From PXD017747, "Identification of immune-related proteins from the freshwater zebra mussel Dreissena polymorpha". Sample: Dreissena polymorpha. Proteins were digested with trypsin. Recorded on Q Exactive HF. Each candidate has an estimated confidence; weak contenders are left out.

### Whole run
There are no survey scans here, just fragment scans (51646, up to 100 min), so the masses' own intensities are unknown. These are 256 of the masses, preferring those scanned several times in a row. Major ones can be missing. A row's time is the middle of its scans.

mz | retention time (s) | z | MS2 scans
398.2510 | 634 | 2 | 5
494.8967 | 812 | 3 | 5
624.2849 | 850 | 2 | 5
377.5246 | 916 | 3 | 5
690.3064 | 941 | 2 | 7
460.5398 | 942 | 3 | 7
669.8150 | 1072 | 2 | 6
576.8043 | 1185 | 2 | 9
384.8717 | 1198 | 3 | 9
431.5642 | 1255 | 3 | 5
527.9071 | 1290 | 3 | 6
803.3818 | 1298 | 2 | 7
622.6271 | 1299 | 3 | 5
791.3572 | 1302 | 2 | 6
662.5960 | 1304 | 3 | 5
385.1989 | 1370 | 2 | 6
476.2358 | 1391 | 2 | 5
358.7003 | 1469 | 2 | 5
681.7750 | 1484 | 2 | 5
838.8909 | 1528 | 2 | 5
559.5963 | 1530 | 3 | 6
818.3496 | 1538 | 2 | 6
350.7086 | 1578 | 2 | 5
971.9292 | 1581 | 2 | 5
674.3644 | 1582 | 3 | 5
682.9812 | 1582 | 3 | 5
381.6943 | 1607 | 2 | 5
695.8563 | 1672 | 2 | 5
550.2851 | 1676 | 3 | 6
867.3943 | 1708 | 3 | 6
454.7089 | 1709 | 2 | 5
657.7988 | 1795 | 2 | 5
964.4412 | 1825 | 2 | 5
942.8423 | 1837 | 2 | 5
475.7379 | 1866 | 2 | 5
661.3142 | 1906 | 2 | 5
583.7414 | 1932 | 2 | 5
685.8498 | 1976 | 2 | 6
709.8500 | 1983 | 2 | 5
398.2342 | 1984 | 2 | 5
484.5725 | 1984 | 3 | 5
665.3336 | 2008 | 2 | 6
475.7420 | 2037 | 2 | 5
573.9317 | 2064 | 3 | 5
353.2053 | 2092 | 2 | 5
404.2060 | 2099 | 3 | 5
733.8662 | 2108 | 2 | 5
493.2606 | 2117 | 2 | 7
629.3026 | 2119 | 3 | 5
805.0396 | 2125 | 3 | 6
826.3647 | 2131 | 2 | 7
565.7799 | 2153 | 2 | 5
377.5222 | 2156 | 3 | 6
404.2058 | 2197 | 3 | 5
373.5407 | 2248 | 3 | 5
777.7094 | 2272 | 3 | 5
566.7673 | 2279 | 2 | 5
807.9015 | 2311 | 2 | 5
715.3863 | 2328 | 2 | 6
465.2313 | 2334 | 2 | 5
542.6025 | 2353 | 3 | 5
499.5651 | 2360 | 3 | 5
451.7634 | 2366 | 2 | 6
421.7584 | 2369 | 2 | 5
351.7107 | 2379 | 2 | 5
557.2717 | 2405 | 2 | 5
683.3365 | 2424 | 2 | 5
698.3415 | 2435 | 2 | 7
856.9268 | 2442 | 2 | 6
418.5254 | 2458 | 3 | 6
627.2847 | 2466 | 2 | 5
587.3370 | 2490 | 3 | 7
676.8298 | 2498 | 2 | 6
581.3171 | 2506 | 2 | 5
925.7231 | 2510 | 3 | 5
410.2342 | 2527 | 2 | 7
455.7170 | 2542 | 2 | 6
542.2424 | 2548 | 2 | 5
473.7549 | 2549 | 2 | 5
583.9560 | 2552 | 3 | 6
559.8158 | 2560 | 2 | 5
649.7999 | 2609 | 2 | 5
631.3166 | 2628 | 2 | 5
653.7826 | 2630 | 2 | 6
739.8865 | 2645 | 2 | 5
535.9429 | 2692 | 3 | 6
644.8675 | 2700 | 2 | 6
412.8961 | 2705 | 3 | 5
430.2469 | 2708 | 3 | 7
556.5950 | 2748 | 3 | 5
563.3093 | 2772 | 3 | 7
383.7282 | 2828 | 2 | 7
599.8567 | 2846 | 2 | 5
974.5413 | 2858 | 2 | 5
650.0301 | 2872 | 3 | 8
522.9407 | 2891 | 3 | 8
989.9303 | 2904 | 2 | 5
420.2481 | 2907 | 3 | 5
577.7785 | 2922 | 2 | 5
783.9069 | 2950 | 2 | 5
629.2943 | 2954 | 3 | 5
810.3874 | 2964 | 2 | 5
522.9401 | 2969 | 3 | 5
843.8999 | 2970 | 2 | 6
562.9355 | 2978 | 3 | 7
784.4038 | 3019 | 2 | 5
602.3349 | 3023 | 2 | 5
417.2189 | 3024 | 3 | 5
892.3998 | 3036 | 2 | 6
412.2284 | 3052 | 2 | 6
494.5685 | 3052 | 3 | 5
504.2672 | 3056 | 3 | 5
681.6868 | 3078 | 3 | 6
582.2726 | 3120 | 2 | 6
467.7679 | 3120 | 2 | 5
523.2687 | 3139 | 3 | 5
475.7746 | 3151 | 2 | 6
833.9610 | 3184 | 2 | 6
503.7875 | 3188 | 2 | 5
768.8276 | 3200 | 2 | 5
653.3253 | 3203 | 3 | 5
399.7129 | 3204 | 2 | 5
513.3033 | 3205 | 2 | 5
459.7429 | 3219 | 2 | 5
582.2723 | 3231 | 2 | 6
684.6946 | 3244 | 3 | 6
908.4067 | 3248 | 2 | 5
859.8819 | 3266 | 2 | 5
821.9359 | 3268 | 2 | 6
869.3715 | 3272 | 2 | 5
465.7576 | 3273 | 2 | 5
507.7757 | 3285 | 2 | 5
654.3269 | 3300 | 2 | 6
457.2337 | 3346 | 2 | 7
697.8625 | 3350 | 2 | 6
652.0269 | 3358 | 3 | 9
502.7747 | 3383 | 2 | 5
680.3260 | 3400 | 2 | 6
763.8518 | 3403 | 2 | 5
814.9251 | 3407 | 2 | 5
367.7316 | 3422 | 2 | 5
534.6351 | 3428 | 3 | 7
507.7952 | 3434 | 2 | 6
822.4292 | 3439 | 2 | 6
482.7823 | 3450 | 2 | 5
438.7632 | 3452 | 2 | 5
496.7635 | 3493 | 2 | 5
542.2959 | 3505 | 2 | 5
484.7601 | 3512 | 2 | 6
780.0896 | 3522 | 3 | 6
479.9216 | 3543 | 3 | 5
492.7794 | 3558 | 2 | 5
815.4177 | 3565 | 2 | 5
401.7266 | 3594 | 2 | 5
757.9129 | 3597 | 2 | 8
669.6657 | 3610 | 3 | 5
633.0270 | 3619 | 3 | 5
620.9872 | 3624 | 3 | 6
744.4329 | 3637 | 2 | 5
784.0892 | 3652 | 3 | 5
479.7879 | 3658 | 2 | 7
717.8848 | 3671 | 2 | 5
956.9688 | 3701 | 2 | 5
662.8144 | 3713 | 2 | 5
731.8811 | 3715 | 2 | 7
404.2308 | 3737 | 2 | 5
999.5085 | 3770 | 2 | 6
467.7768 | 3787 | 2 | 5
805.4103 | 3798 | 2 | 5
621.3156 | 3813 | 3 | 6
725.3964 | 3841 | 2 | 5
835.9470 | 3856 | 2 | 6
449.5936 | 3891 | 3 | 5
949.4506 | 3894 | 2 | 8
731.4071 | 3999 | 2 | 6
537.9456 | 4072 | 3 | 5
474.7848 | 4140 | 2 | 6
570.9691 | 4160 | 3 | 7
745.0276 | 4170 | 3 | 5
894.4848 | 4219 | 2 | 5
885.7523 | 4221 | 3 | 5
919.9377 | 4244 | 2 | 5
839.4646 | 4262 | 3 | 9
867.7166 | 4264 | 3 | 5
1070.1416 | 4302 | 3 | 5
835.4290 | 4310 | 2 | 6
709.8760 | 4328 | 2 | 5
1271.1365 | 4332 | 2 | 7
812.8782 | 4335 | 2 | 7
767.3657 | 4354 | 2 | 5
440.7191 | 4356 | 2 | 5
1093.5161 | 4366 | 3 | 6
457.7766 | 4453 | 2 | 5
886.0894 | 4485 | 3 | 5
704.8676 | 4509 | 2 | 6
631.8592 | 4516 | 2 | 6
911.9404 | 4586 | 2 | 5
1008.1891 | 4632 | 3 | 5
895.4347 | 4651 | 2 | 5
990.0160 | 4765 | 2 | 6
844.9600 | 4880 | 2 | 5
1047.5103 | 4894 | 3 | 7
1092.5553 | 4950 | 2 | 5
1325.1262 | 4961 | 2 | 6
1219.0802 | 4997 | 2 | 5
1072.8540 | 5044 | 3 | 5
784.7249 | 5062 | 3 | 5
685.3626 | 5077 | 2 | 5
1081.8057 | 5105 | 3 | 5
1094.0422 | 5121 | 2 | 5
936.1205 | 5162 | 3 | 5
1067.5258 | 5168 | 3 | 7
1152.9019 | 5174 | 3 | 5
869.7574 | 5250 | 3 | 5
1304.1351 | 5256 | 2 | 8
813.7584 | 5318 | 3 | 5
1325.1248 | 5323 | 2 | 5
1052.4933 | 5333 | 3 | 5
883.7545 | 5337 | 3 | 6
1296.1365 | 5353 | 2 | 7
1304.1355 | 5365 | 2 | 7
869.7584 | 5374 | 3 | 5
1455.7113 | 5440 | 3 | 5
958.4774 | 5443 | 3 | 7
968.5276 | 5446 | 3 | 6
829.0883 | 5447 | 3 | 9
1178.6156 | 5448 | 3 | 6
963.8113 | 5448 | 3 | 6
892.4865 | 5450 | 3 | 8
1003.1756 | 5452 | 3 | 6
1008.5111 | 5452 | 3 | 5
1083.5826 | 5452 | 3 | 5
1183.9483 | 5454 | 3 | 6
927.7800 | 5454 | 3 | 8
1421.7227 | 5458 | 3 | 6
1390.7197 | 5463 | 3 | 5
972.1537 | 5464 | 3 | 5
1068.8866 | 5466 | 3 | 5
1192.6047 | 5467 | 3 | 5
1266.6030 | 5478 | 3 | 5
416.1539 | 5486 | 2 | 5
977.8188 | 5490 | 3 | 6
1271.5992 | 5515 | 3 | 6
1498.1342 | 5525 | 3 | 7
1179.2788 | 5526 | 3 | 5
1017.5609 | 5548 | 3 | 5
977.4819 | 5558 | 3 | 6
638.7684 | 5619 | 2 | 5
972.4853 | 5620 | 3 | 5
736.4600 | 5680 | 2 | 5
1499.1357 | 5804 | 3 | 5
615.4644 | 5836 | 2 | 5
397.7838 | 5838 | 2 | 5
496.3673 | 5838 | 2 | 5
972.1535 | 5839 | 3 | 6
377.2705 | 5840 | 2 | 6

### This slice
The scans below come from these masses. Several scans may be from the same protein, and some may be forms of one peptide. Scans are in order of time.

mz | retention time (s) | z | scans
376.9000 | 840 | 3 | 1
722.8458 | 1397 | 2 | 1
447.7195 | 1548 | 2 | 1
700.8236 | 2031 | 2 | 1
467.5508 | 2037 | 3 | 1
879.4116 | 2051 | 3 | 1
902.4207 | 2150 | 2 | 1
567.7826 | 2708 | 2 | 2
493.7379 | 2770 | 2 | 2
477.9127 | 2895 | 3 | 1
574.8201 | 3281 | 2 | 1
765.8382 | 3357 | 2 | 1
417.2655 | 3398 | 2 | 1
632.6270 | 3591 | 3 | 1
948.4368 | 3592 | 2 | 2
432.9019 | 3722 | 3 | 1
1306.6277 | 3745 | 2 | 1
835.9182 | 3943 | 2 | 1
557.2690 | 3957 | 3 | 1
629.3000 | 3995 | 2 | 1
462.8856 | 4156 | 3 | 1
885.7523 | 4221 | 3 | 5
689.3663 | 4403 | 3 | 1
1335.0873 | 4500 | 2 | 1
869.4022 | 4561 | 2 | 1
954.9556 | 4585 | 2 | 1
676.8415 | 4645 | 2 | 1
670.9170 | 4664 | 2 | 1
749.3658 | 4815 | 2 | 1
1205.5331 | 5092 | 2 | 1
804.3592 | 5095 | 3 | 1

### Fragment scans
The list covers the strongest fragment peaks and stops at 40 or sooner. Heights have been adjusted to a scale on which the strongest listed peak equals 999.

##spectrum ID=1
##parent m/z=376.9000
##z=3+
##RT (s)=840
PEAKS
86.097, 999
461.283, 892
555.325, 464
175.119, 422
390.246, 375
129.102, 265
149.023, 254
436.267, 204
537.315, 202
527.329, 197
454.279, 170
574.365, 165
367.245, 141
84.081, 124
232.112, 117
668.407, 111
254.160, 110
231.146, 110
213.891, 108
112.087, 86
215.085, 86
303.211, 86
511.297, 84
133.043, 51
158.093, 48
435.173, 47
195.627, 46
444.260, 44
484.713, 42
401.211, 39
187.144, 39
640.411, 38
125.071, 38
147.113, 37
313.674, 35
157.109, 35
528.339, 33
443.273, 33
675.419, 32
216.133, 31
Fragment ions: 147.11 y1 | 303.21 y2 | 390.25 y3 | 195.63 y3++ | 461.28 y4 | 231.15 y4++ | 574.37 y5 | 675.42 y6 | 436.27 y8++ | 454.28 b4 | 555.33 b5 | 668.41 b6 | 129.10 y1-H2O | 443.27 y4-H2O | 444.26 y4-NH3 | 537.32 b5-H2O | 527.33 a5 | 640.41 a6 | 84.08 immonium K-NH3 | 86.10 immonium L/I | 112.09 immonium R-NH3
First choice: TRVPTIASRK
Posterior probability: 75%

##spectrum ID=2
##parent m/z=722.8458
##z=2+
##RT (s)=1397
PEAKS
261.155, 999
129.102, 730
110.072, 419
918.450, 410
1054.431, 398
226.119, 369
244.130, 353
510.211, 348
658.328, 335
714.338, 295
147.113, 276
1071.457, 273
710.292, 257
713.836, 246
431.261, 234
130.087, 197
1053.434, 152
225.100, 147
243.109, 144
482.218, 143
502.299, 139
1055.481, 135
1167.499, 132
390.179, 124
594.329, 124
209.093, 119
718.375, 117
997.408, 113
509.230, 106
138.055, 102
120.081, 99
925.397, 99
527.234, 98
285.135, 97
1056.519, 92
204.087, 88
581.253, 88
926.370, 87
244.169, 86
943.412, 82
Fragment ions: 147.11 y1 | 261.16 y2 | 431.26 y4 | 502.30 y5 | 718.38 y7 | 918.45 y9 | 243.11 b2 | 390.18 b3 | 527.23 b4 | 1071.46 b10 | 129.10 y1-H2O | 130.09 y1-NH3 | 244.13 y2-NH3 | 225.10 b2-H2O | 509.23 b4-H2O | 510.21 b4-NH3 | 581.25 b5-NH3 | 710.29 b6-NH3 | 926.37 b8-NH3 | 997.41 b9-NH3 | 1053.43 b10-H2O | 1054.43 b10-NH3 | 1167.50 b11-NH3 | 713.84 precursor-H2O++ | 714.34 precursor-NH3++ | 285.14 internal FH | 110.07 immonium H | 120.08 immonium F
First choice: QNFHAESEAGINK
Posterior probability: 99%

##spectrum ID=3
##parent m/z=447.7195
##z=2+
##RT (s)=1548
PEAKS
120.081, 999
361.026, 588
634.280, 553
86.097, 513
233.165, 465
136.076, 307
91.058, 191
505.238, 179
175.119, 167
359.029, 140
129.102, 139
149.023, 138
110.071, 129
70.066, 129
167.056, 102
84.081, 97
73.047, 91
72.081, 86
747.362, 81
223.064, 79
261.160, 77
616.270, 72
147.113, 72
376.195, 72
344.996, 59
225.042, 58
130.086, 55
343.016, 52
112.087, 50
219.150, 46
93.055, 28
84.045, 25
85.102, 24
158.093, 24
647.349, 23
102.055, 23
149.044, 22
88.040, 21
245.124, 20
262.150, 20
Fragment ions: 175.12 y1 | 262.15 y2 | 376.20 y3 | 505.24 y4 | 634.28 y5 | 747.36 y6 | 261.16 b2 | 158.09 y1-NH3 | 245.12 y2-NH3 | 233.17 a2 | 84.05 immonium E-H2O | 86.10 immonium L/I | 102.06 immonium E | 112.09 immonium R-NH3 | 120.08 immonium F
First choice: FLEENSR
Posterior probability: 99%

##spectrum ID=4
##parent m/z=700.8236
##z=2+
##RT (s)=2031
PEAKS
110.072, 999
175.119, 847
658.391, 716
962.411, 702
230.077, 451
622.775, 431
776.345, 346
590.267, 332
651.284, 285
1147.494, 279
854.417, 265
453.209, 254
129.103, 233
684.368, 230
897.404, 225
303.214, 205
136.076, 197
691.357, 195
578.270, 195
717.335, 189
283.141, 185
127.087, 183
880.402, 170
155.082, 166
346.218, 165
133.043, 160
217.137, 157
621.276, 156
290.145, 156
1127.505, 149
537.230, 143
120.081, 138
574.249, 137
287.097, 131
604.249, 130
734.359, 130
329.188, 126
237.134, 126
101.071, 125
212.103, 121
Fragment ions: 175.12 y1 | 290.15 y2 | 453.21 y3 | 590.27 y4 | 776.35 y5 | 962.41 y7 | 1147.49 y9 | 574.25 y9++ | 622.78 y10++ | 651.28 y11++ | 537.23 y8-NH3++ | 129.10 a2 | 127.09 internal GP-CO | 155.08 internal GP | 212.10 internal GPG | 283.14 internal PGQ | 101.07 immonium Q | 110.07 immonium H | 136.08 immonium Y
First choice: VGPGQGEWHYDR
Posterior probability: 99%

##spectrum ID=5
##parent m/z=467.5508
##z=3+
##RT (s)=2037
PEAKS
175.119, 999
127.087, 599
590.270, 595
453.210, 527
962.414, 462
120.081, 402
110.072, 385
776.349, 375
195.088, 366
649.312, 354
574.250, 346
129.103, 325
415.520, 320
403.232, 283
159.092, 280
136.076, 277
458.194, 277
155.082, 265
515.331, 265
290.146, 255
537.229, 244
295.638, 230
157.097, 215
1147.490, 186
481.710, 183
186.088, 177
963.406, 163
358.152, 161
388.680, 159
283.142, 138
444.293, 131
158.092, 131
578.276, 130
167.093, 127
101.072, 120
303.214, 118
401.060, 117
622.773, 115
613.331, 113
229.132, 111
Same neutral mass as scan 4, in a different charge state and at about the same time. Recurring here: that scan's y2, y3, y4, y5, y7, y9, y9++ and y10++.
Fragment ions: 175.12 y1 | 290.15 y2 | 453.21 y3 | 590.27 y4 | 295.64 y4++ | 776.35 y5 | 388.68 y5++ | 962.41 y7 | 481.71 y7++ | 1147.49 y9 | 574.25 y9++ | 622.77 y10++ | 415.52 y10+++ | 157.10 b2 | 158.09 y1-NH3 | 537.23 y8-NH3++ | 129.10 a2 | 127.09 internal GP-CO | 155.08 internal GP | 186.09 internal GQ | 283.14 internal PGQ | 101.07 immonium Q | 110.07 immonium H | 136.08 immonium Y | 159.09 immonium W
First choice: VGPGQGEWHYDR
Posterior probability: 99%

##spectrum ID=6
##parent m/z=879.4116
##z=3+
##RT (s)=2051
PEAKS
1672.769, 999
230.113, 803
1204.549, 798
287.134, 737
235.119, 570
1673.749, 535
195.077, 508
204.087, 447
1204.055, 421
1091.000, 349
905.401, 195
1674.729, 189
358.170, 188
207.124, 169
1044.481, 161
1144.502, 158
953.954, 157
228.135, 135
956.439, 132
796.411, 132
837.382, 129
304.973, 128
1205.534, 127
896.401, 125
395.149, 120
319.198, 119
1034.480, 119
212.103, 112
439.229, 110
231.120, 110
Fragment ions: 319.20 y3 | 796.41 y8 | 956.44 y9 | 1144.50 y11 | 1672.77 y16 | 905.40 y17++ | 953.95 y18++ | 1204.06 y23++ | 230.11 b2 | 287.13 b3 | 358.17 b4 | 896.40 y17-H2O++ | 212.10 b2-H2O | 439.23 b5-H2O | 1044.48 b10-NH3 | 207.12 internal PH-CO | 228.14 internal GAV | 235.12 internal PH | 395.15 internal C(cam)PH | 1204.55 y23++ 13C
First choice: TQGAVIC(cam)PHPAMQTTSC(cam)TSTTSTAK
Posterior probability: 90%

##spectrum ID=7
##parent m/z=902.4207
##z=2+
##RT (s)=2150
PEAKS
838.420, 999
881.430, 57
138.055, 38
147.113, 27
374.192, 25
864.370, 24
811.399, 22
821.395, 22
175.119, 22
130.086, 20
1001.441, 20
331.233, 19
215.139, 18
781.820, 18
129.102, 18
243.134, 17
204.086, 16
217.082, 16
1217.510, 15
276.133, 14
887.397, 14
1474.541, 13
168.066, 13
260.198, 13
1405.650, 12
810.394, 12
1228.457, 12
Fragment ions: none
First choice: unknown

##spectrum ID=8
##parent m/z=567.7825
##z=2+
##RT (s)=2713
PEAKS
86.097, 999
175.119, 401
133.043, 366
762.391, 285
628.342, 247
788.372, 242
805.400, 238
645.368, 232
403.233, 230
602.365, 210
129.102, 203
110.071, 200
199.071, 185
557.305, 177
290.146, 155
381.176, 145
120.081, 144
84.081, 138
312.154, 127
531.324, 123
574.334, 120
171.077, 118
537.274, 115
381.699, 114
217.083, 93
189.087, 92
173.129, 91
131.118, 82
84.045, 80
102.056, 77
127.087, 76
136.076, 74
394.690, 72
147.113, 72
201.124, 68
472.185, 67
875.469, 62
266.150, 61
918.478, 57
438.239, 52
Fragment ions: 175.12 y1 | 290.15 y2 | 403.23 y3 | 574.33 y4 | 645.37 y5 | 805.40 y6 | 918.48 y7 | 217.08 b2 | 557.31 y4-NH3 | 628.34 y5-NH3 | 788.37 y6-NH3 | 394.69 y6-NH3++ | 199.07 b2-H2O | 312.15 b3-H2O | 472.19 b4-H2O | 102.06 a1 | 189.09 a2 | 173.13 internal SL-CO | 201.12 internal SL | 84.05 immonium E-H2O | 86.10 immonium L/I | 133.04 immonium C(cam)
First choice: ESLC(cam)AK(carb)LDR
Posterior probability: 90%

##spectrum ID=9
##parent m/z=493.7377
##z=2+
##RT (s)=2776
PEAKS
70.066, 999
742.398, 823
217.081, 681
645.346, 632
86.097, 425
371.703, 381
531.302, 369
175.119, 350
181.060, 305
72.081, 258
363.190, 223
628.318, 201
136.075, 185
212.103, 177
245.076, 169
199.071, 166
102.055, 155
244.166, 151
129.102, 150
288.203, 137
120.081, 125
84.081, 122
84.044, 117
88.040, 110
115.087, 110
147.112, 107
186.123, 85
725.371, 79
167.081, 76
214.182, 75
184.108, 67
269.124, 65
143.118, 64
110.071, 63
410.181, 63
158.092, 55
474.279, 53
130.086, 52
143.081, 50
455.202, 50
Fragment ions: 175.12 y1 | 288.20 y2 | 474.28 y3 | 531.30 y4 | 645.35 y5 | 742.40 y6 | 371.70 y6++ | 245.08 b2 | 158.09 y1-NH3 | 628.32 y5-NH3 | 725.37 y6-NH3 | 363.19 y6-NH3++ | 88.04 a1 | 217.08 a2 | 184.11 internal PN-CO | 212.10 internal PN | 269.12 internal PNG | 455.20 internal PNGW | 70.07 immonium P | 84.04 immonium E-H2O | 86.10 immonium L/I | 102.06 immonium E
First choice: DEPNGWIR
Posterior probability: 99%

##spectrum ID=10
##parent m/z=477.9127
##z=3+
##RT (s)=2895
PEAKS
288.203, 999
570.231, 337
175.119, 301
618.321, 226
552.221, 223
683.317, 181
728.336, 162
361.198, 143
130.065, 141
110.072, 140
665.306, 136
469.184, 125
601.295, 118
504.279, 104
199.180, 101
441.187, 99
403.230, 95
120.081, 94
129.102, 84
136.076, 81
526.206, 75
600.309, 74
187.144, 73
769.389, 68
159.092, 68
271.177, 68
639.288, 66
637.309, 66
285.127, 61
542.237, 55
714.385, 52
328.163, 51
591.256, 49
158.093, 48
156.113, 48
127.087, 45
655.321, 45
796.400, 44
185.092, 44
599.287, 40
Fragment ions: 175.12 y1 | 288.20 y2 | 403.23 y3 | 504.28 y4 | 618.32 y5 | 158.09 y1-NH3 | 271.18 y2-NH3 | 600.31 y5-H2O | 601.30 y5-NH3 | 714.39 y6-NH3 | 469.18 b4-H2O | 570.23 b5-H2O | 683.32 b6-H2O | 796.40 b7-H2O | 110.07 immonium H | 136.08 immonium Y
First choice: EGYHTLLNTDIR
Posterior probability: 90%

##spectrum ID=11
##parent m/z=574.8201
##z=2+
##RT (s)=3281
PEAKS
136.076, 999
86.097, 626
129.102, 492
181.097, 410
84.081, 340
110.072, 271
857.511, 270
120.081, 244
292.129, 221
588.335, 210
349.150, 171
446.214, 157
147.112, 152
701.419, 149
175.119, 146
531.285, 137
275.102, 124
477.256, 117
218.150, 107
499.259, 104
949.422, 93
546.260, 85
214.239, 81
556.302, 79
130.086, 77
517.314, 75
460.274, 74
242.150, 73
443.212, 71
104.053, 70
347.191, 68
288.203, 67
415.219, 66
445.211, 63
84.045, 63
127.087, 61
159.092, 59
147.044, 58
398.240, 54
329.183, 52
Fragment ions: 147.11 y1 | 218.15 y2 | 347.19 y3 | 460.27 y4 | 588.34 y6 | 701.42 y7 | 857.51 y9 | 292.13 b2 | 349.15 b3 | 129.10 y1-H2O | 130.09 y1-NH3 | 329.18 y3-H2O | 275.10 b2-NH3 | 242.15 internal IGA | 398.24 internal QGVI | 84.05 immonium E-H2O | 84.08 immonium K-NH3 | 86.10 immonium L/I | 136.08 immonium Y
First choice: YQGVIGALEAK
Posterior probability: 99%

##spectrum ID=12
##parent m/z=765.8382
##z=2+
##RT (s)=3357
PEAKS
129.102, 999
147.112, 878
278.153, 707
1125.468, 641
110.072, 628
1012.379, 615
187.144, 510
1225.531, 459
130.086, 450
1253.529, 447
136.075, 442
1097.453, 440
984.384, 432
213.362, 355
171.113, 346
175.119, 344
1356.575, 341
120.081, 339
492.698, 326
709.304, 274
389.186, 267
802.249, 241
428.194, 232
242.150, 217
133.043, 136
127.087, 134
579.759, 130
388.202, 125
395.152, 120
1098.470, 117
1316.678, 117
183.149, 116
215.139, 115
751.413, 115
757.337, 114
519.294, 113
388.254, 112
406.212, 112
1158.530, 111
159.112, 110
Fragment ions: 147.11 y1 | 278.15 y2 | 406.21 y3 | 519.29 y4 | 709.30 y12++ | 171.11 b2 | 395.15 b4 | 802.25 b7 | 1012.38 b9 | 1125.47 b10 | 1253.53 b11 | 129.10 y1-H2O | 130.09 y1-NH3 | 388.20 y3-H2O | 389.19 y3-NH3 | 984.38 a9 | 1225.53 a11 | 757.34 precursor-NH3++ | 242.15 internal LQ | 133.04 immonium C(cam)
First choice: LGSDC(cam)SC(cam)PILQMK with a sodium ion in place of a proton (+21.982 Da); the site is not settled
Posterior probability: 90%

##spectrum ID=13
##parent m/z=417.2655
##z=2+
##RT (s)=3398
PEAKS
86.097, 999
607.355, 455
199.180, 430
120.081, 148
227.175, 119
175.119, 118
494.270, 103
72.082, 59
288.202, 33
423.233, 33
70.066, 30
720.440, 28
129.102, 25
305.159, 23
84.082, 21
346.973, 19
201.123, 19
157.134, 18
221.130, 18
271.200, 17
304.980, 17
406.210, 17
Fragment ions: 175.12 y1 | 423.23 y3 | 494.27 y4 | 607.36 y5 | 720.44 y6 | 227.18 b2 | 305.16 y2-NH3 | 406.21 y3-NH3 | 199.18 a2 | 86.10 immonium L/I | 120.08 immonium F
First choice: IILATFR
Posterior probability: 90%

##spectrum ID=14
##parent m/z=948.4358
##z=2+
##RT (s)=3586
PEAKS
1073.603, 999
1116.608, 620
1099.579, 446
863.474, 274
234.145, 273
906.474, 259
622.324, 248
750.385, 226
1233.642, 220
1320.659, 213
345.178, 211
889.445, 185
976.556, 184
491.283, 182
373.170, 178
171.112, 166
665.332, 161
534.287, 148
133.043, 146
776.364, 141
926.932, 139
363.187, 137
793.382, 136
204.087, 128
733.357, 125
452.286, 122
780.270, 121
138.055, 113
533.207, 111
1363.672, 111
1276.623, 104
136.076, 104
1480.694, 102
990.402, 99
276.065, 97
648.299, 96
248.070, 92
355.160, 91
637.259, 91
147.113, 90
Fragment ions: 147.11 y1 | 234.15 y2 | 363.19 y3 | 534.29 y4 | 665.33 y5 | 793.38 y6 | 906.47 y7 | 1116.61 y9 | 1276.62 y10 | 1363.67 y11 | 171.11 b2 | 373.17 b4 | 533.21 b5 | 780.27 b7 | 990.40 b9 | 345.18 y3-H2O | 648.30 y5-NH3 | 776.36 y6-NH3 | 889.45 y7-NH3 | 1099.58 y9-NH3 | 355.16 b4-H2O | 248.07 internal C(cam)S | 276.07 internal DC(cam) | 452.29 internal PILQ | 133.04 immonium C(cam)
First choice: LGSDC(cam)SC(cam)PILQMK(carb)ESK
Posterior probability: 90%

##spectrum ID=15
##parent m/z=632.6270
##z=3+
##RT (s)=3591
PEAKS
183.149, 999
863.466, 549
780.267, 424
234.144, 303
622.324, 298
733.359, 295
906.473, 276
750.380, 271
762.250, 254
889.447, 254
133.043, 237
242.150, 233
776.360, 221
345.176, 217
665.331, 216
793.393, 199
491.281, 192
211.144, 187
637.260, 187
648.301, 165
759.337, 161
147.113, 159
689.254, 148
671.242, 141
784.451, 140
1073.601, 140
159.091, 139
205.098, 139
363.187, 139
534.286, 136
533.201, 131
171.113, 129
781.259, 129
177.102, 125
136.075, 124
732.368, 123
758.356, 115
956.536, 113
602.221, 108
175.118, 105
Same neutral mass as scan 14, at another charge and at about the same time. The peaks in common include scan 14's b7, y1, y2, y3, y4, y5, y6 and y7.
Fragment ions: 147.11 y1 | 234.14 y2 | 363.19 y3 | 534.29 y4 | 665.33 y5 | 793.39 y6 | 906.47 y7 | 171.11 b2 | 533.20 b5 | 780.27 b7 | 345.18 y3-H2O | 648.30 y5-NH3 | 776.36 y6-NH3 | 889.45 y7-NH3 | 602.22 b6-H2O | 762.25 b7-H2O | 133.04 immonium C(cam)
First choice: LGSDC(cam)SC(cam)PILQMK(carb)ESK
Posterior probability: 90%

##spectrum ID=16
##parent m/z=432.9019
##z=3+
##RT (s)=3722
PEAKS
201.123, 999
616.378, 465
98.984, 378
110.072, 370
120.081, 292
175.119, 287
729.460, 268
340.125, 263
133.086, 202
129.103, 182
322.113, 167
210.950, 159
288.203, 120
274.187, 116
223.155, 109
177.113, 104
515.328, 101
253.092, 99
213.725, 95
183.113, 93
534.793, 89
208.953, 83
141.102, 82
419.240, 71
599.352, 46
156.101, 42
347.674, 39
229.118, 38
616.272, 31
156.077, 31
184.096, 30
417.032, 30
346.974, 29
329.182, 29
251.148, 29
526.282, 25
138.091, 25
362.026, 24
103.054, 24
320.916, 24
Fragment ions: 175.12 y1 | 288.20 y2 | 515.33 y4 | 616.38 y5 | 729.46 y6 | 534.79 y9++ | 229.12 b2 | 599.35 y5-NH3 | 526.28 y9-NH3++ | 201.12 a2 | 223.16 internal HI-CO | 251.15 internal HI | 253.09 internal DH | 322.11 internal SDH-H2O | 329.18 internal ITN | 340.13 internal SDH | 110.07 immonium H
First choice: DLSDHITNLIR
Posterior probability: 99%

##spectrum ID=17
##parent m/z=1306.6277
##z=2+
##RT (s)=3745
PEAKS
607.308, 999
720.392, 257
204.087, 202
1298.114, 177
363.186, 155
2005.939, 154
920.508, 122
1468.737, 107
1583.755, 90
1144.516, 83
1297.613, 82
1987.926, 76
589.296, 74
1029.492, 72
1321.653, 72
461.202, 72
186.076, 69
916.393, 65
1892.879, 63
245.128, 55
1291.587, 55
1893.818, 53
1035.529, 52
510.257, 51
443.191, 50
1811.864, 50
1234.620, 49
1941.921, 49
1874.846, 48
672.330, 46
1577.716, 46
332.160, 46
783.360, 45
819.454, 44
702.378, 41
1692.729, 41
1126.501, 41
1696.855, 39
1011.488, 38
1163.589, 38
Fragment ions: 363.19 y3 | 510.26 y4 | 607.31 y5 | 720.39 y6 | 819.45 y7 | 920.51 y8 | 1035.53 y9 | 1163.59 y10 | 1234.62 y11 | 1321.65 y12 | 1468.74 y13 | 1583.76 y14 | 1696.86 y15 | 1811.86 y16 | 672.33 b6 | 916.39 b8 | 1029.49 b9 | 1144.52 b10 | 1291.59 b11 | 1577.72 b14 | 1692.73 b15 | 1892.88 b17 | 2005.94 b18 | 589.30 y5-H2O | 702.38 y6-H2O | 783.36 b7-H2O | 1011.49 b9-H2O | 1126.50 b10-H2O | 1874.85 b17-H2O | 1987.93 b18-H2O | 1297.61 precursor-H2O++ | 1298.11 precursor-NH3++ | 245.13 internal PF | 332.16 internal PFS | 461.20 internal PFSE
First choice: EKGDNKEDIDFSAQDTVLPFSEK
Posterior probability: 99%

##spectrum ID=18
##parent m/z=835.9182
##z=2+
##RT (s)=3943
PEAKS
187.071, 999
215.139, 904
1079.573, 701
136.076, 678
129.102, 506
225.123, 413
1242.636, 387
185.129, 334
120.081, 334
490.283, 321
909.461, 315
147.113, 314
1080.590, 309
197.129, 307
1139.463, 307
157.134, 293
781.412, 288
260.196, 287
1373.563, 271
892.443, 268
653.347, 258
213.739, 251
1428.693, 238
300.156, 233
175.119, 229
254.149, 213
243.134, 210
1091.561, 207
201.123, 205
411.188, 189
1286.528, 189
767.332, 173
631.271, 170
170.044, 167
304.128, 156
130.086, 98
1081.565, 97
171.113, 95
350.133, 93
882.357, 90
Fragment ions: 147.11 y1 | 260.20 y2 | 490.28 y4 | 653.35 y5 | 781.41 y6 | 909.46 y7 | 1079.57 y9 | 1242.64 y10 | 1428.69 y12 | 243.13 b2 | 300.16 b3 | 129.10 y1-H2O | 130.09 y1-NH3 | 892.44 y7-NH3 | 225.12 b2-H2O | 411.19 b4-H2O | 631.27 b6-H2O | 215.14 a2 | 171.11 internal LG | 187.07 internal GE | 350.13 internal GEY | 136.08 immonium Y
First choice: ELGEYGLQQYTEIK
Posterior probability: 99%

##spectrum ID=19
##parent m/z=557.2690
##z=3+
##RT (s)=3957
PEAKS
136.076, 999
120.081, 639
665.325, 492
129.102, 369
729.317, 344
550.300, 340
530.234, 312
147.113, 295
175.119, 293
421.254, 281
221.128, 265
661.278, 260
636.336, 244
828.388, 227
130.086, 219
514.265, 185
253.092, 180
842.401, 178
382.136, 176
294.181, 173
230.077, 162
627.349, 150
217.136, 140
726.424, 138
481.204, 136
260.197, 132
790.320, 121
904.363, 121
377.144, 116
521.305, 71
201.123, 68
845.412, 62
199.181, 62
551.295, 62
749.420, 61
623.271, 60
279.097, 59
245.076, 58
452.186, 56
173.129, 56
Fragment ions: 175.12 y1 | 421.25 y3 | 550.30 y4 | 665.33 y5 | 828.39 y6 | 729.32 b6 | 842.40 b7 | 221.13 a2 | 245.08 internal ED | 279.10 internal YD | 382.14 internal HED | 481.20 internal VHED | 120.08 immonium F | 136.08 immonium Y
First choice: TFVHEDIYDEFVR
Posterior probability: 90%
Competing matches: QFRDMENIDNFLK, probability 5%

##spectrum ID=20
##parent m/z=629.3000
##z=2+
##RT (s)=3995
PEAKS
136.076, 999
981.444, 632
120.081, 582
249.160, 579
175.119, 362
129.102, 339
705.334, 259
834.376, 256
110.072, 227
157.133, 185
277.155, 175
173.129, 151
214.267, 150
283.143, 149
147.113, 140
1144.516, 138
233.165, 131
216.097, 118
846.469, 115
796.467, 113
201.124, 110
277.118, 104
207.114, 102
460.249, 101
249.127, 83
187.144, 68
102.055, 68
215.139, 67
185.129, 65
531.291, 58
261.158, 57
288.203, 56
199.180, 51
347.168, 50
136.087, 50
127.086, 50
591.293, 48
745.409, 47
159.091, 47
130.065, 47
Fragment ions: 175.12 y1 | 347.17 y3 | 460.25 y4 | 591.29 y5 | 705.33 y6 | 834.38 y7 | 981.44 y8 | 1144.52 y9 | 277.16 b2 | 249.16 a2 | 277.12 internal FE | 102.06 immonium E | 120.08 immonium F | 136.08 immonium Y
First choice: IYFENMIGDR
Posterior probability: 99%

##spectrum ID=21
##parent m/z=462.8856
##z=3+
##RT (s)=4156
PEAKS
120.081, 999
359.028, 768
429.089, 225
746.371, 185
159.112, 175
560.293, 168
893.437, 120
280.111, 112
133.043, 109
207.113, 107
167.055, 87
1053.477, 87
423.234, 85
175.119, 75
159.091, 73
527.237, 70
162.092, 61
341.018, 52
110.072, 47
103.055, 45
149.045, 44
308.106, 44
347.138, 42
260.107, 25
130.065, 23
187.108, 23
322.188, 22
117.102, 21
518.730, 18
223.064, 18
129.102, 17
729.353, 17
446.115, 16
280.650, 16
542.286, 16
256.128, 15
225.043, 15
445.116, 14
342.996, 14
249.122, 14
Fragment ions: 175.12 y1 | 322.19 y2 | 423.23 y3 | 560.29 y4 | 280.65 y4++ | 746.37 y5 | 893.44 y6 | 1053.48 y7 | 527.24 y7++ | 542.29 y4-H2O | 729.35 y5-NH3 | 518.73 y7-NH3++ | 207.11 a2 | 159.11 internal SV-CO | 187.11 internal SV | 249.12 internal TF | 260.11 internal VC(cam) | 280.11 internal C(cam)F-CO | 308.11 internal C(cam)F | 347.14 internal SVC(cam) | 110.07 immonium H | 120.08 immonium F | 133.04 immonium C(cam) | 159.09 immonium W
First choice: FSVC(cam)FWHTFR
Posterior probability: 99%

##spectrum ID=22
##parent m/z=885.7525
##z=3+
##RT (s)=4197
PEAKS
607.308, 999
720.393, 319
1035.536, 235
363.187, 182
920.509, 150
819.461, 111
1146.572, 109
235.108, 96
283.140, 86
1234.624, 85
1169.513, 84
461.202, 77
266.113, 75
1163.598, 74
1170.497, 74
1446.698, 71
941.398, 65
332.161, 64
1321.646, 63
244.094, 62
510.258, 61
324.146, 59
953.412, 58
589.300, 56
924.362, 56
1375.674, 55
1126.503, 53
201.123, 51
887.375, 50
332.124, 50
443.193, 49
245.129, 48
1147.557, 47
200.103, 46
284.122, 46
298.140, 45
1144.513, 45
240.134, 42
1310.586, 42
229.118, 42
Fragment ions: 363.19 y3 | 510.26 y4 | 607.31 y5 | 720.39 y6 | 819.46 y7 | 920.51 y8 | 1035.54 y9 | 1163.60 y10 | 1234.62 y11 | 589.30 y5-H2O | 1146.57 y10-NH3 | 283.14 b2-H2O | 284.12 b2-NH3 | 941.40 b8-H2O | 1169.51 b10-H2O | 1170.50 b10-NH3 | 200.10 internal AQ | 201.12 internal TV | 229.12 internal DI | 235.11 internal FS | 244.09 internal QD | 245.13 internal PF | 332.16 internal PFS | 461.20 internal PFSE
First choice: EK(carb)GDNKEDIDFSAQDTVLPFSEK
Posterior probability: 20%
Competing matches: EKGDNK(carb)EDIDFSAQDTVLPFSEK, probability 20%

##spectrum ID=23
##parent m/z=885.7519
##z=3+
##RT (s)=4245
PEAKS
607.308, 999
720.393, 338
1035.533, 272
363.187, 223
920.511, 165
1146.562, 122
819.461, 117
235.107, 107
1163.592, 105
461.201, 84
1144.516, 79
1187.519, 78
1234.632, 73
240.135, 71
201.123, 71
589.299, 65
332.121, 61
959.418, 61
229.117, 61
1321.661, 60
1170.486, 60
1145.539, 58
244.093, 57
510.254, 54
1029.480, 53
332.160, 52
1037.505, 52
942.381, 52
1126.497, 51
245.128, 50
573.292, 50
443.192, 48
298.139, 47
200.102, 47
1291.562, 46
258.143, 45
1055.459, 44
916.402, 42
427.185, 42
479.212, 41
Fragment ions: none
First choice: none found

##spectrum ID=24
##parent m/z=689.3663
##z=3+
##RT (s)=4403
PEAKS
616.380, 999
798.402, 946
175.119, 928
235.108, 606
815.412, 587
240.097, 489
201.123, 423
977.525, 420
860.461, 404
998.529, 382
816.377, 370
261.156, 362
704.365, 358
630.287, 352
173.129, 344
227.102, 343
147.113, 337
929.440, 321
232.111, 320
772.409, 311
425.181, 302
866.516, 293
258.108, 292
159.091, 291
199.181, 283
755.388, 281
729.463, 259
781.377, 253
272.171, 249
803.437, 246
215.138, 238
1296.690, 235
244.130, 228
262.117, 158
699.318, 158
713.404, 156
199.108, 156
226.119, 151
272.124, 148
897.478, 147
Against scan 16, this peptide measures about 769.39 Da heavier. Recurring here: scan 16's y1, y5 and y6.
Fragment ions: 175.12 y1 | 616.38 y5 | 729.46 y6 | 866.52 y7 | 1296.69 y11 | 258.11 b2 | 240.10 b2-H2O | 272.12 internal VDG
First choice: EQVDGIKDLSDHITNLIR
Posterior probability: 90%

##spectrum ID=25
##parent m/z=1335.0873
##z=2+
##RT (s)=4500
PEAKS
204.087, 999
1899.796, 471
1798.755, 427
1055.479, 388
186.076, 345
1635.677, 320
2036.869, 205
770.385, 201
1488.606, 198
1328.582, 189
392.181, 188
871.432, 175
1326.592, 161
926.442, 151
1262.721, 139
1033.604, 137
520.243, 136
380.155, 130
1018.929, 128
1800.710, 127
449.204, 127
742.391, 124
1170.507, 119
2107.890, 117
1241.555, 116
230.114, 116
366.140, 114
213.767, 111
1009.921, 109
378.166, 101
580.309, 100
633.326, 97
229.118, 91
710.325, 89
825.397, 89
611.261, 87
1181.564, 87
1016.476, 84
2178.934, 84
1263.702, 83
Fragment ions: 580.31 y4 | 825.40 y6 | 926.44 y7 | 1055.48 y8 | 1170.51 y9 | 1241.56 y10 | 1328.58 y11 | 1488.61 y12 | 1635.68 y13 | 1798.76 y14 | 1899.80 y15 | 2036.87 y16 | 1018.93 y16++ | 2107.89 y17 | 2178.93 y18 | 229.12 b2 | 392.18 b3 | 633.33 b6 | 770.39 b7 | 871.43 b8 | 1181.56 b10 | 1009.92 y16-H2O++ | 1016.48 b9-H2O | 742.39 a7 | 1326.59 precursor-NH3++ | 378.17 internal DYV | 449.20 internal DYVA | 520.24 internal NYLE
First choice: IDYVAAHTYFC(cam)SADETMNYLER
Posterior probability: 99%

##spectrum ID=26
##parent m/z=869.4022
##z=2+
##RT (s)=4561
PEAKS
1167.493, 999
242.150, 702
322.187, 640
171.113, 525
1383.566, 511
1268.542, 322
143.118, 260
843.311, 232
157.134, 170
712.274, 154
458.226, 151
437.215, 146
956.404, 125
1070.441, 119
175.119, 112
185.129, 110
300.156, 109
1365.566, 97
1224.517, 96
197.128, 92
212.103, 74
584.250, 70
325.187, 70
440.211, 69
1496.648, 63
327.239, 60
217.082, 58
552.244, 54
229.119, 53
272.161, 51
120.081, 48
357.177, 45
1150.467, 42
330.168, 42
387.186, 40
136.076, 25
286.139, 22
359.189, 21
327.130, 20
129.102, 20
Fragment ions: 175.12 y1 | 322.19 y2 | 437.22 y3 | 552.24 y4 | 712.27 y5 | 843.31 y6 | 956.40 y7 | 1070.44 y8 | 1167.49 y9 | 584.25 y9++ | 1268.54 y10 | 1383.57 y11 | 1496.65 y12 | 171.11 b2 | 242.15 b3 | 1150.47 y9-NH3 | 1365.57 y11-H2O | 143.12 a2 | 157.13 internal LA-CO | 185.13 internal LA | 212.10 internal PN | 217.08 internal DT | 229.12 internal ID | 300.16 internal AID | 325.19 internal PNL | 330.17 internal IDT | 120.08 immonium F
First choice: GLAIDTPNLMC(cam)DDFR
Posterior probability: 99%

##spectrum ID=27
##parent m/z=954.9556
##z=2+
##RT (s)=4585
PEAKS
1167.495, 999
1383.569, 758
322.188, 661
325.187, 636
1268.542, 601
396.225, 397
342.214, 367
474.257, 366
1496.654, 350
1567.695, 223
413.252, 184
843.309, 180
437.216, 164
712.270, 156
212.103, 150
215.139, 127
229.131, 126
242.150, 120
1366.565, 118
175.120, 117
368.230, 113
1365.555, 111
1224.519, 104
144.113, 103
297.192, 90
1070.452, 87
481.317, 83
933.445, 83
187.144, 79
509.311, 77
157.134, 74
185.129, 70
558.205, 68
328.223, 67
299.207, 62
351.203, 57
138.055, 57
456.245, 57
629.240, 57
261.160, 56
Relative to scan 26, the neutral mass is about 171.11 Da heavier. The peaks in common include that scan's y2, y3, y5, y6, y9, y10, y11 and y12. Shifted by that mass: scan 26's b2 to 342.21 (b3 here), b3 to 413.25 (b4 here).
Fragment ions: 175.12 y1 | 322.19 y2 | 437.22 y3 | 712.27 y5 | 843.31 y6 | 1167.50 y9 | 1268.54 y10 | 1383.57 y11 | 1496.65 y12 | 1567.70 y13 | 229.13 b2 | 342.21 b3 | 413.25 b4 | 1365.56 y11-H2O | 212.10 b2-NH3 | 325.19 b3-NH3 | 396.23 b4-NH3 | 509.31 b5-NH3 | 144.11 a1 | 157.13 internal LA-CO | 185.13 internal LA | 242.15 internal GLA | 1366.57 y11-H2O 13C
First choice: K(carb)GLAIDTPNLMC(cam)DDFR
Posterior probability: 90%

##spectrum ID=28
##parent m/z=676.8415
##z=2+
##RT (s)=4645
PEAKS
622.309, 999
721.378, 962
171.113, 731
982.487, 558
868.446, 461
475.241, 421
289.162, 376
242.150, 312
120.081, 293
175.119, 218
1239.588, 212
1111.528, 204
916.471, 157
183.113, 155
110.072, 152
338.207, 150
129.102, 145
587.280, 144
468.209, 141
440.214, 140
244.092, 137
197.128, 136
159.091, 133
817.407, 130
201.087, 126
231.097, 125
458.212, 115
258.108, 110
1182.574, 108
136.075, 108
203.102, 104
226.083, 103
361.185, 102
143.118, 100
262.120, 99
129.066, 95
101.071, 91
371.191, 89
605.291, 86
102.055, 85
Fragment ions: 175.12 y1 | 289.16 y3 | 475.24 y4 | 622.31 y5 | 721.38 y6 | 868.45 y7 | 982.49 y8 | 1111.53 y9 | 1182.57 y10 | 1239.59 y11 | 171.11 b2 | 242.15 b3 | 371.19 b4 | 458.21 y4-NH3 | 468.21 b5-NH3 | 143.12 a2 | 101.07 internal GA-CO | 129.07 internal GA | 201.09 internal AE | 226.08 internal EN-H2O | 244.09 internal EN | 258.11 internal GAE | 262.12 internal NF | 361.19 internal NFV | 102.06 immonium E | 120.08 immonium F | 159.09 immonium W
First choice: LGAENFVFWGGR
Posterior probability: 99%

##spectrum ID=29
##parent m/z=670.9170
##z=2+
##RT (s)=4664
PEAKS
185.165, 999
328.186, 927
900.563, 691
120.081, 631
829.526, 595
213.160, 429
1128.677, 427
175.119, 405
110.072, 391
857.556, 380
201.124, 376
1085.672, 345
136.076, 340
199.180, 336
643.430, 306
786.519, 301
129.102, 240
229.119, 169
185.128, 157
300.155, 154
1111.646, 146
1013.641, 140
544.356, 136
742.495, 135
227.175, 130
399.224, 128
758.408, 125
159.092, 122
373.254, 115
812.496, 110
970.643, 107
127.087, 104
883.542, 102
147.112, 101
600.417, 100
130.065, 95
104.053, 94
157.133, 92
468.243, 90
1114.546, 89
Fragment ions: 175.12 y1 | 373.25 y3 | 544.36 y4 | 643.43 y5 | 742.50 y6 | 829.53 y7 | 900.56 y8 | 1013.64 y9 | 1128.68 y10 | 213.16 b2 | 328.19 b3 | 812.50 y7-NH3 | 883.54 y8-NH3 | 1111.65 y10-NH3 | 185.17 a2 | 157.13 internal IA-CO | 185.13 internal IA | 201.12 internal DI-CO | 229.12 internal DI | 300.16 internal DIA | 399.22 internal VDIA
First choice: LVDIASVVK(carb)VVR
Posterior probability: 90%

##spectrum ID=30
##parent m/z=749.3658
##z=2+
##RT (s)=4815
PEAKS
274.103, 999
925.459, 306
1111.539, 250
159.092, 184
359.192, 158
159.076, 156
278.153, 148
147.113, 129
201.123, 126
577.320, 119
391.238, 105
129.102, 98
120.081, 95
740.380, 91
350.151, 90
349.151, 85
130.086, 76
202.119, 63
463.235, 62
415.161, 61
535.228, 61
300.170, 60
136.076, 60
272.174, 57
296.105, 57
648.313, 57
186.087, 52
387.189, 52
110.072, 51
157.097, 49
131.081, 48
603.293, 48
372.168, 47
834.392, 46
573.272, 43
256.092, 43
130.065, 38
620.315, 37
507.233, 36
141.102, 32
Fragment ions: 147.11 y1 | 278.15 y2 | 391.24 y3 | 577.32 y4 | 740.38 y5 | 925.46 y7 | 463.24 y7++ | 1111.54 y8 | 159.08 b2 | 274.10 b3 | 387.19 b4 | 573.27 b5 | 129.10 y1-H2O | 130.09 y1-NH3 | 256.09 b3-H2O | 131.08 a2 | 359.19 a4 | 186.09 internal GQ | 272.17 internal IW-CO | 300.17 internal IW | 349.15 internal GQY | 350.15 internal YW | 372.17 internal WGQ | 535.23 internal WGQY | 136.08 immonium Y | 159.09 immonium W
First choice: TGDIWGQYWLMK
Posterior probability: 99%

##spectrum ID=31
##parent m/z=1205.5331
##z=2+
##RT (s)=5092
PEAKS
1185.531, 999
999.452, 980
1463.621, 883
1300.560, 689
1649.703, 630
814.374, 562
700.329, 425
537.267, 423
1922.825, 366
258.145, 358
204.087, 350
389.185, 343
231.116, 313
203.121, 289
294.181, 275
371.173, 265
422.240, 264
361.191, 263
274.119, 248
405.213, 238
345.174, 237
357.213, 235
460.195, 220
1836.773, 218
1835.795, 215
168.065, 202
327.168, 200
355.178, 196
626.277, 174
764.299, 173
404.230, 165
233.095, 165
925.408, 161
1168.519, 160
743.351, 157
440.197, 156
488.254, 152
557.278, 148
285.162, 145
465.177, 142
Fragment ions: 294.18 y2 | 422.24 y3 | 537.27 y4 | 700.33 y5 | 814.37 y6 | 999.45 y8 | 1185.53 y9 | 1300.56 y10 | 1463.62 y11 | 1649.70 y12 | 1835.80 y13 | 1922.83 y14 | 231.12 b2 | 389.19 b4 | 488.25 b5 | 404.23 y3-H2O | 405.21 y3-NH3 | 925.41 y7-NH3 | 371.17 b4-H2O | 557.28 b6-H2O | 743.35 b7-H2O | 203.12 a2 | 361.19 a4 | 233.10 internal MT | 258.15 internal TGV | 274.12 internal SW | 460.20 internal SWW | 465.18 internal WYD
First choice: VMTGVSWWYDWGQNYDQFK
Posterior probability: 99%

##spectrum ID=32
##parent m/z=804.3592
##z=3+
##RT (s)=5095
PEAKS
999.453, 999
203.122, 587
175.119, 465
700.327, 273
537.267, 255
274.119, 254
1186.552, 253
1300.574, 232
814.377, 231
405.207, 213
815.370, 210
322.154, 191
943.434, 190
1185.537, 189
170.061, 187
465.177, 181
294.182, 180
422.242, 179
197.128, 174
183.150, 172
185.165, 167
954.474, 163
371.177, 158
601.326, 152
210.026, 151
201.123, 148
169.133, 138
Fragment ions: 294.18 y2 | 422.24 y3 | 537.27 y4 | 700.33 y5 | 814.38 y6 | 999.45 y8 | 1185.54 y9 | 1300.57 y10 | 405.21 y3-NH3 | 371.18 b4-H2O | 203.12 a2 | 274.12 internal SW | 465.18 internal WYD
First choice: VMTGVSWWYDWGQNYDQFK via the M+1 peak
Posterior probability: 90%

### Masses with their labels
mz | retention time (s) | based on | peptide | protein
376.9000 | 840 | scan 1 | TRVPTIASRK (uncertain) | -
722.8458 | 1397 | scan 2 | QNFHAESEAGINK | Ferritin (A0A9D4KAD2)
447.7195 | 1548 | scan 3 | FLEENSR | cystathionine gamma-lyase (A0A9D4E7T7)
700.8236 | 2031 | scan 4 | VGPGQGEWHYDR | Ferritin (A0A9D4KAD2)
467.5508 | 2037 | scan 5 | VGPGQGEWHYDR | Ferritin (A0A9D4KAD2)
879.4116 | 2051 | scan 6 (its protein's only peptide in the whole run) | TQGAVIC(cam)PHPAMQTTSC(cam)TSTTSTAK | SUEL-type lectin domain-containing protein (A0A9D3Z4D4) (rests on one peptide)
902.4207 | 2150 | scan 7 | unknown | -
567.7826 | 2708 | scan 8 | ESLC(cam)AK(carb)LDR | Alpha-2-macroglobulin (A0A9D4K7I7)
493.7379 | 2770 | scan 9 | DEPNGWIR | Asl1-like glycosyl hydrolase catalytic domain-containing protein (A0A9D4DA12)
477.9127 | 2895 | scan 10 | EGYHTLLNTDIR | Xylose isomerase (A0A9D4E4B6)
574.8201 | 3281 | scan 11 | YQGVIGALEAK | Large ribosomal subunit protein uL13 (A0A9D4CH97)
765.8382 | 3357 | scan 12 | LGSDC(cam)SC(cam)PILQMK + a sodium ion in place of a proton (+21.982 Da) (site open) | Alpha-2-macroglobulin (A0A9D4K7I7)
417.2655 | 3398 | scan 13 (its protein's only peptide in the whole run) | IILATFR | ATPase V1 complex subunit H C-terminal domain-containing protein (A0A9D4I3D5) (rests on one peptide)
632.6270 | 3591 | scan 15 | LGSDC(cam)SC(cam)PILQMK(carb)ESK | Alpha-2-macroglobulin (A0A9D4K7I7)
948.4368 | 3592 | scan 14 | LGSDC(cam)SC(cam)PILQMK(carb)ESK | Alpha-2-macroglobulin (A0A9D4K7I7)
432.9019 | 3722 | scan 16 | DLSDHITNLIR | Ferritin (A0A9D4KAD2)
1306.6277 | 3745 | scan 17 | EKGDNKEDIDFSAQDTVLPFSEK | Alpha-2-macroglobulin (A0A9D4K7I7)
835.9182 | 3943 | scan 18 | ELGEYGLQQYTEIK | Omega-crystallin (A0A9D4K2E0)
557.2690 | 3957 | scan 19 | TFVHEDIYDEFVR | Omega-crystallin (A0A9D4K2E0)
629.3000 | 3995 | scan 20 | IYFENMIGDR | F5/8 type C domain-containing protein (A0A9D4MPW6)
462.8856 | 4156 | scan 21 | FSVC(cam)FWHTFR | Xylose isomerase (A0A9D4E4B6)
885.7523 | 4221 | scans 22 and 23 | EK(carb)GDNKEDIDFSAQDTVLPFSEK (only a guess) | Alpha-2-macroglobulin (A0A9D4K7I7), if the peptide is right
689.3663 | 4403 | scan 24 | EQVDGIKDLSDHITNLIR | Ferritin (A0A9D4KAD2)
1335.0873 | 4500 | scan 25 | IDYVAAHTYFC(cam)SADETMNYLER | Asl1-like glycosyl hydrolase catalytic domain-containing protein (A0A9D4DA12)
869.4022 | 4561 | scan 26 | GLAIDTPNLMC(cam)DDFR | Asl1-like glycosyl hydrolase catalytic domain-containing protein (A0A9D4DA12)
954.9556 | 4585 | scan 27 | K(carb)GLAIDTPNLMC(cam)DDFR | Asl1-like glycosyl hydrolase catalytic domain-containing protein (A0A9D4DA12)
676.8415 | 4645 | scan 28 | LGAENFVFWGGR | Xylose isomerase (A0A9D4E4B6)
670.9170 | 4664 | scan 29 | LVDIASVVK(carb)VVR | cystathionine gamma-lyase (A0A9D4E7T7)
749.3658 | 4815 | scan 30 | TGDIWGQYWLMK | Asl1-like glycosyl hydrolase catalytic domain-containing protein (A0A9D4DA12)
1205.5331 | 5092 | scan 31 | VMTGVSWWYDWGQNYDQFK | Asl1-like glycosyl hydrolase catalytic domain-containing protein (A0A9D4DA12)
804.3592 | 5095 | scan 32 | VMTGVSWWYDWGQNYDQFK via the M+1 peak | Asl1-like glycosyl hydrolase catalytic domain-containing protein (A0A9D4DA12)

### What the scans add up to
- Scans 2, 4, 5, 16 and 24: 4 peptides of Ferritin (DPMN_109292, A0A9D4KAD2). These scans cover residues 8-20 and 138-167 of its 171 residues.
- Scans 3 and 29: 2 peptides of cystathionine gamma-lyase (DPMN_174791, A0A9D4E7T7). These scans cover residues 158-169 and 273-279 of its 395 residues.
- Scans 8, 12, 14, 15 and 17: 4 peptides of Alpha-2-macroglobulin (DPMN_107739, A0A9D4K7I7). These scans cover residues 1699-1714, 1720-1742 and 1754-1762 of its 1786 residues. Scan 22 may belong here too.
- Scans 9, 25, 26, 27, 30, 31 and 32: 6 peptides of Asl1-like glycosyl hydrolase catalytic domain-containing protein (DPMN_048443, A0A9D4DA12). These scans cover residues 22-56, 151-172, 191-202 and 227-234 of its 257 residues.
- Scans 10, 21 and 28: 3 peptides of Xylose isomerase (DPMN_174954, A0A9D4E4B6). These scans cover residues 69-78 and 205-228 of its 301 residues.
- Scans 18 and 19: 2 peptides of Omega-crystallin (DPMN_103498, A0A9D4K2E0). These scans cover residues 305-317 and 472-485 of its 496 residues.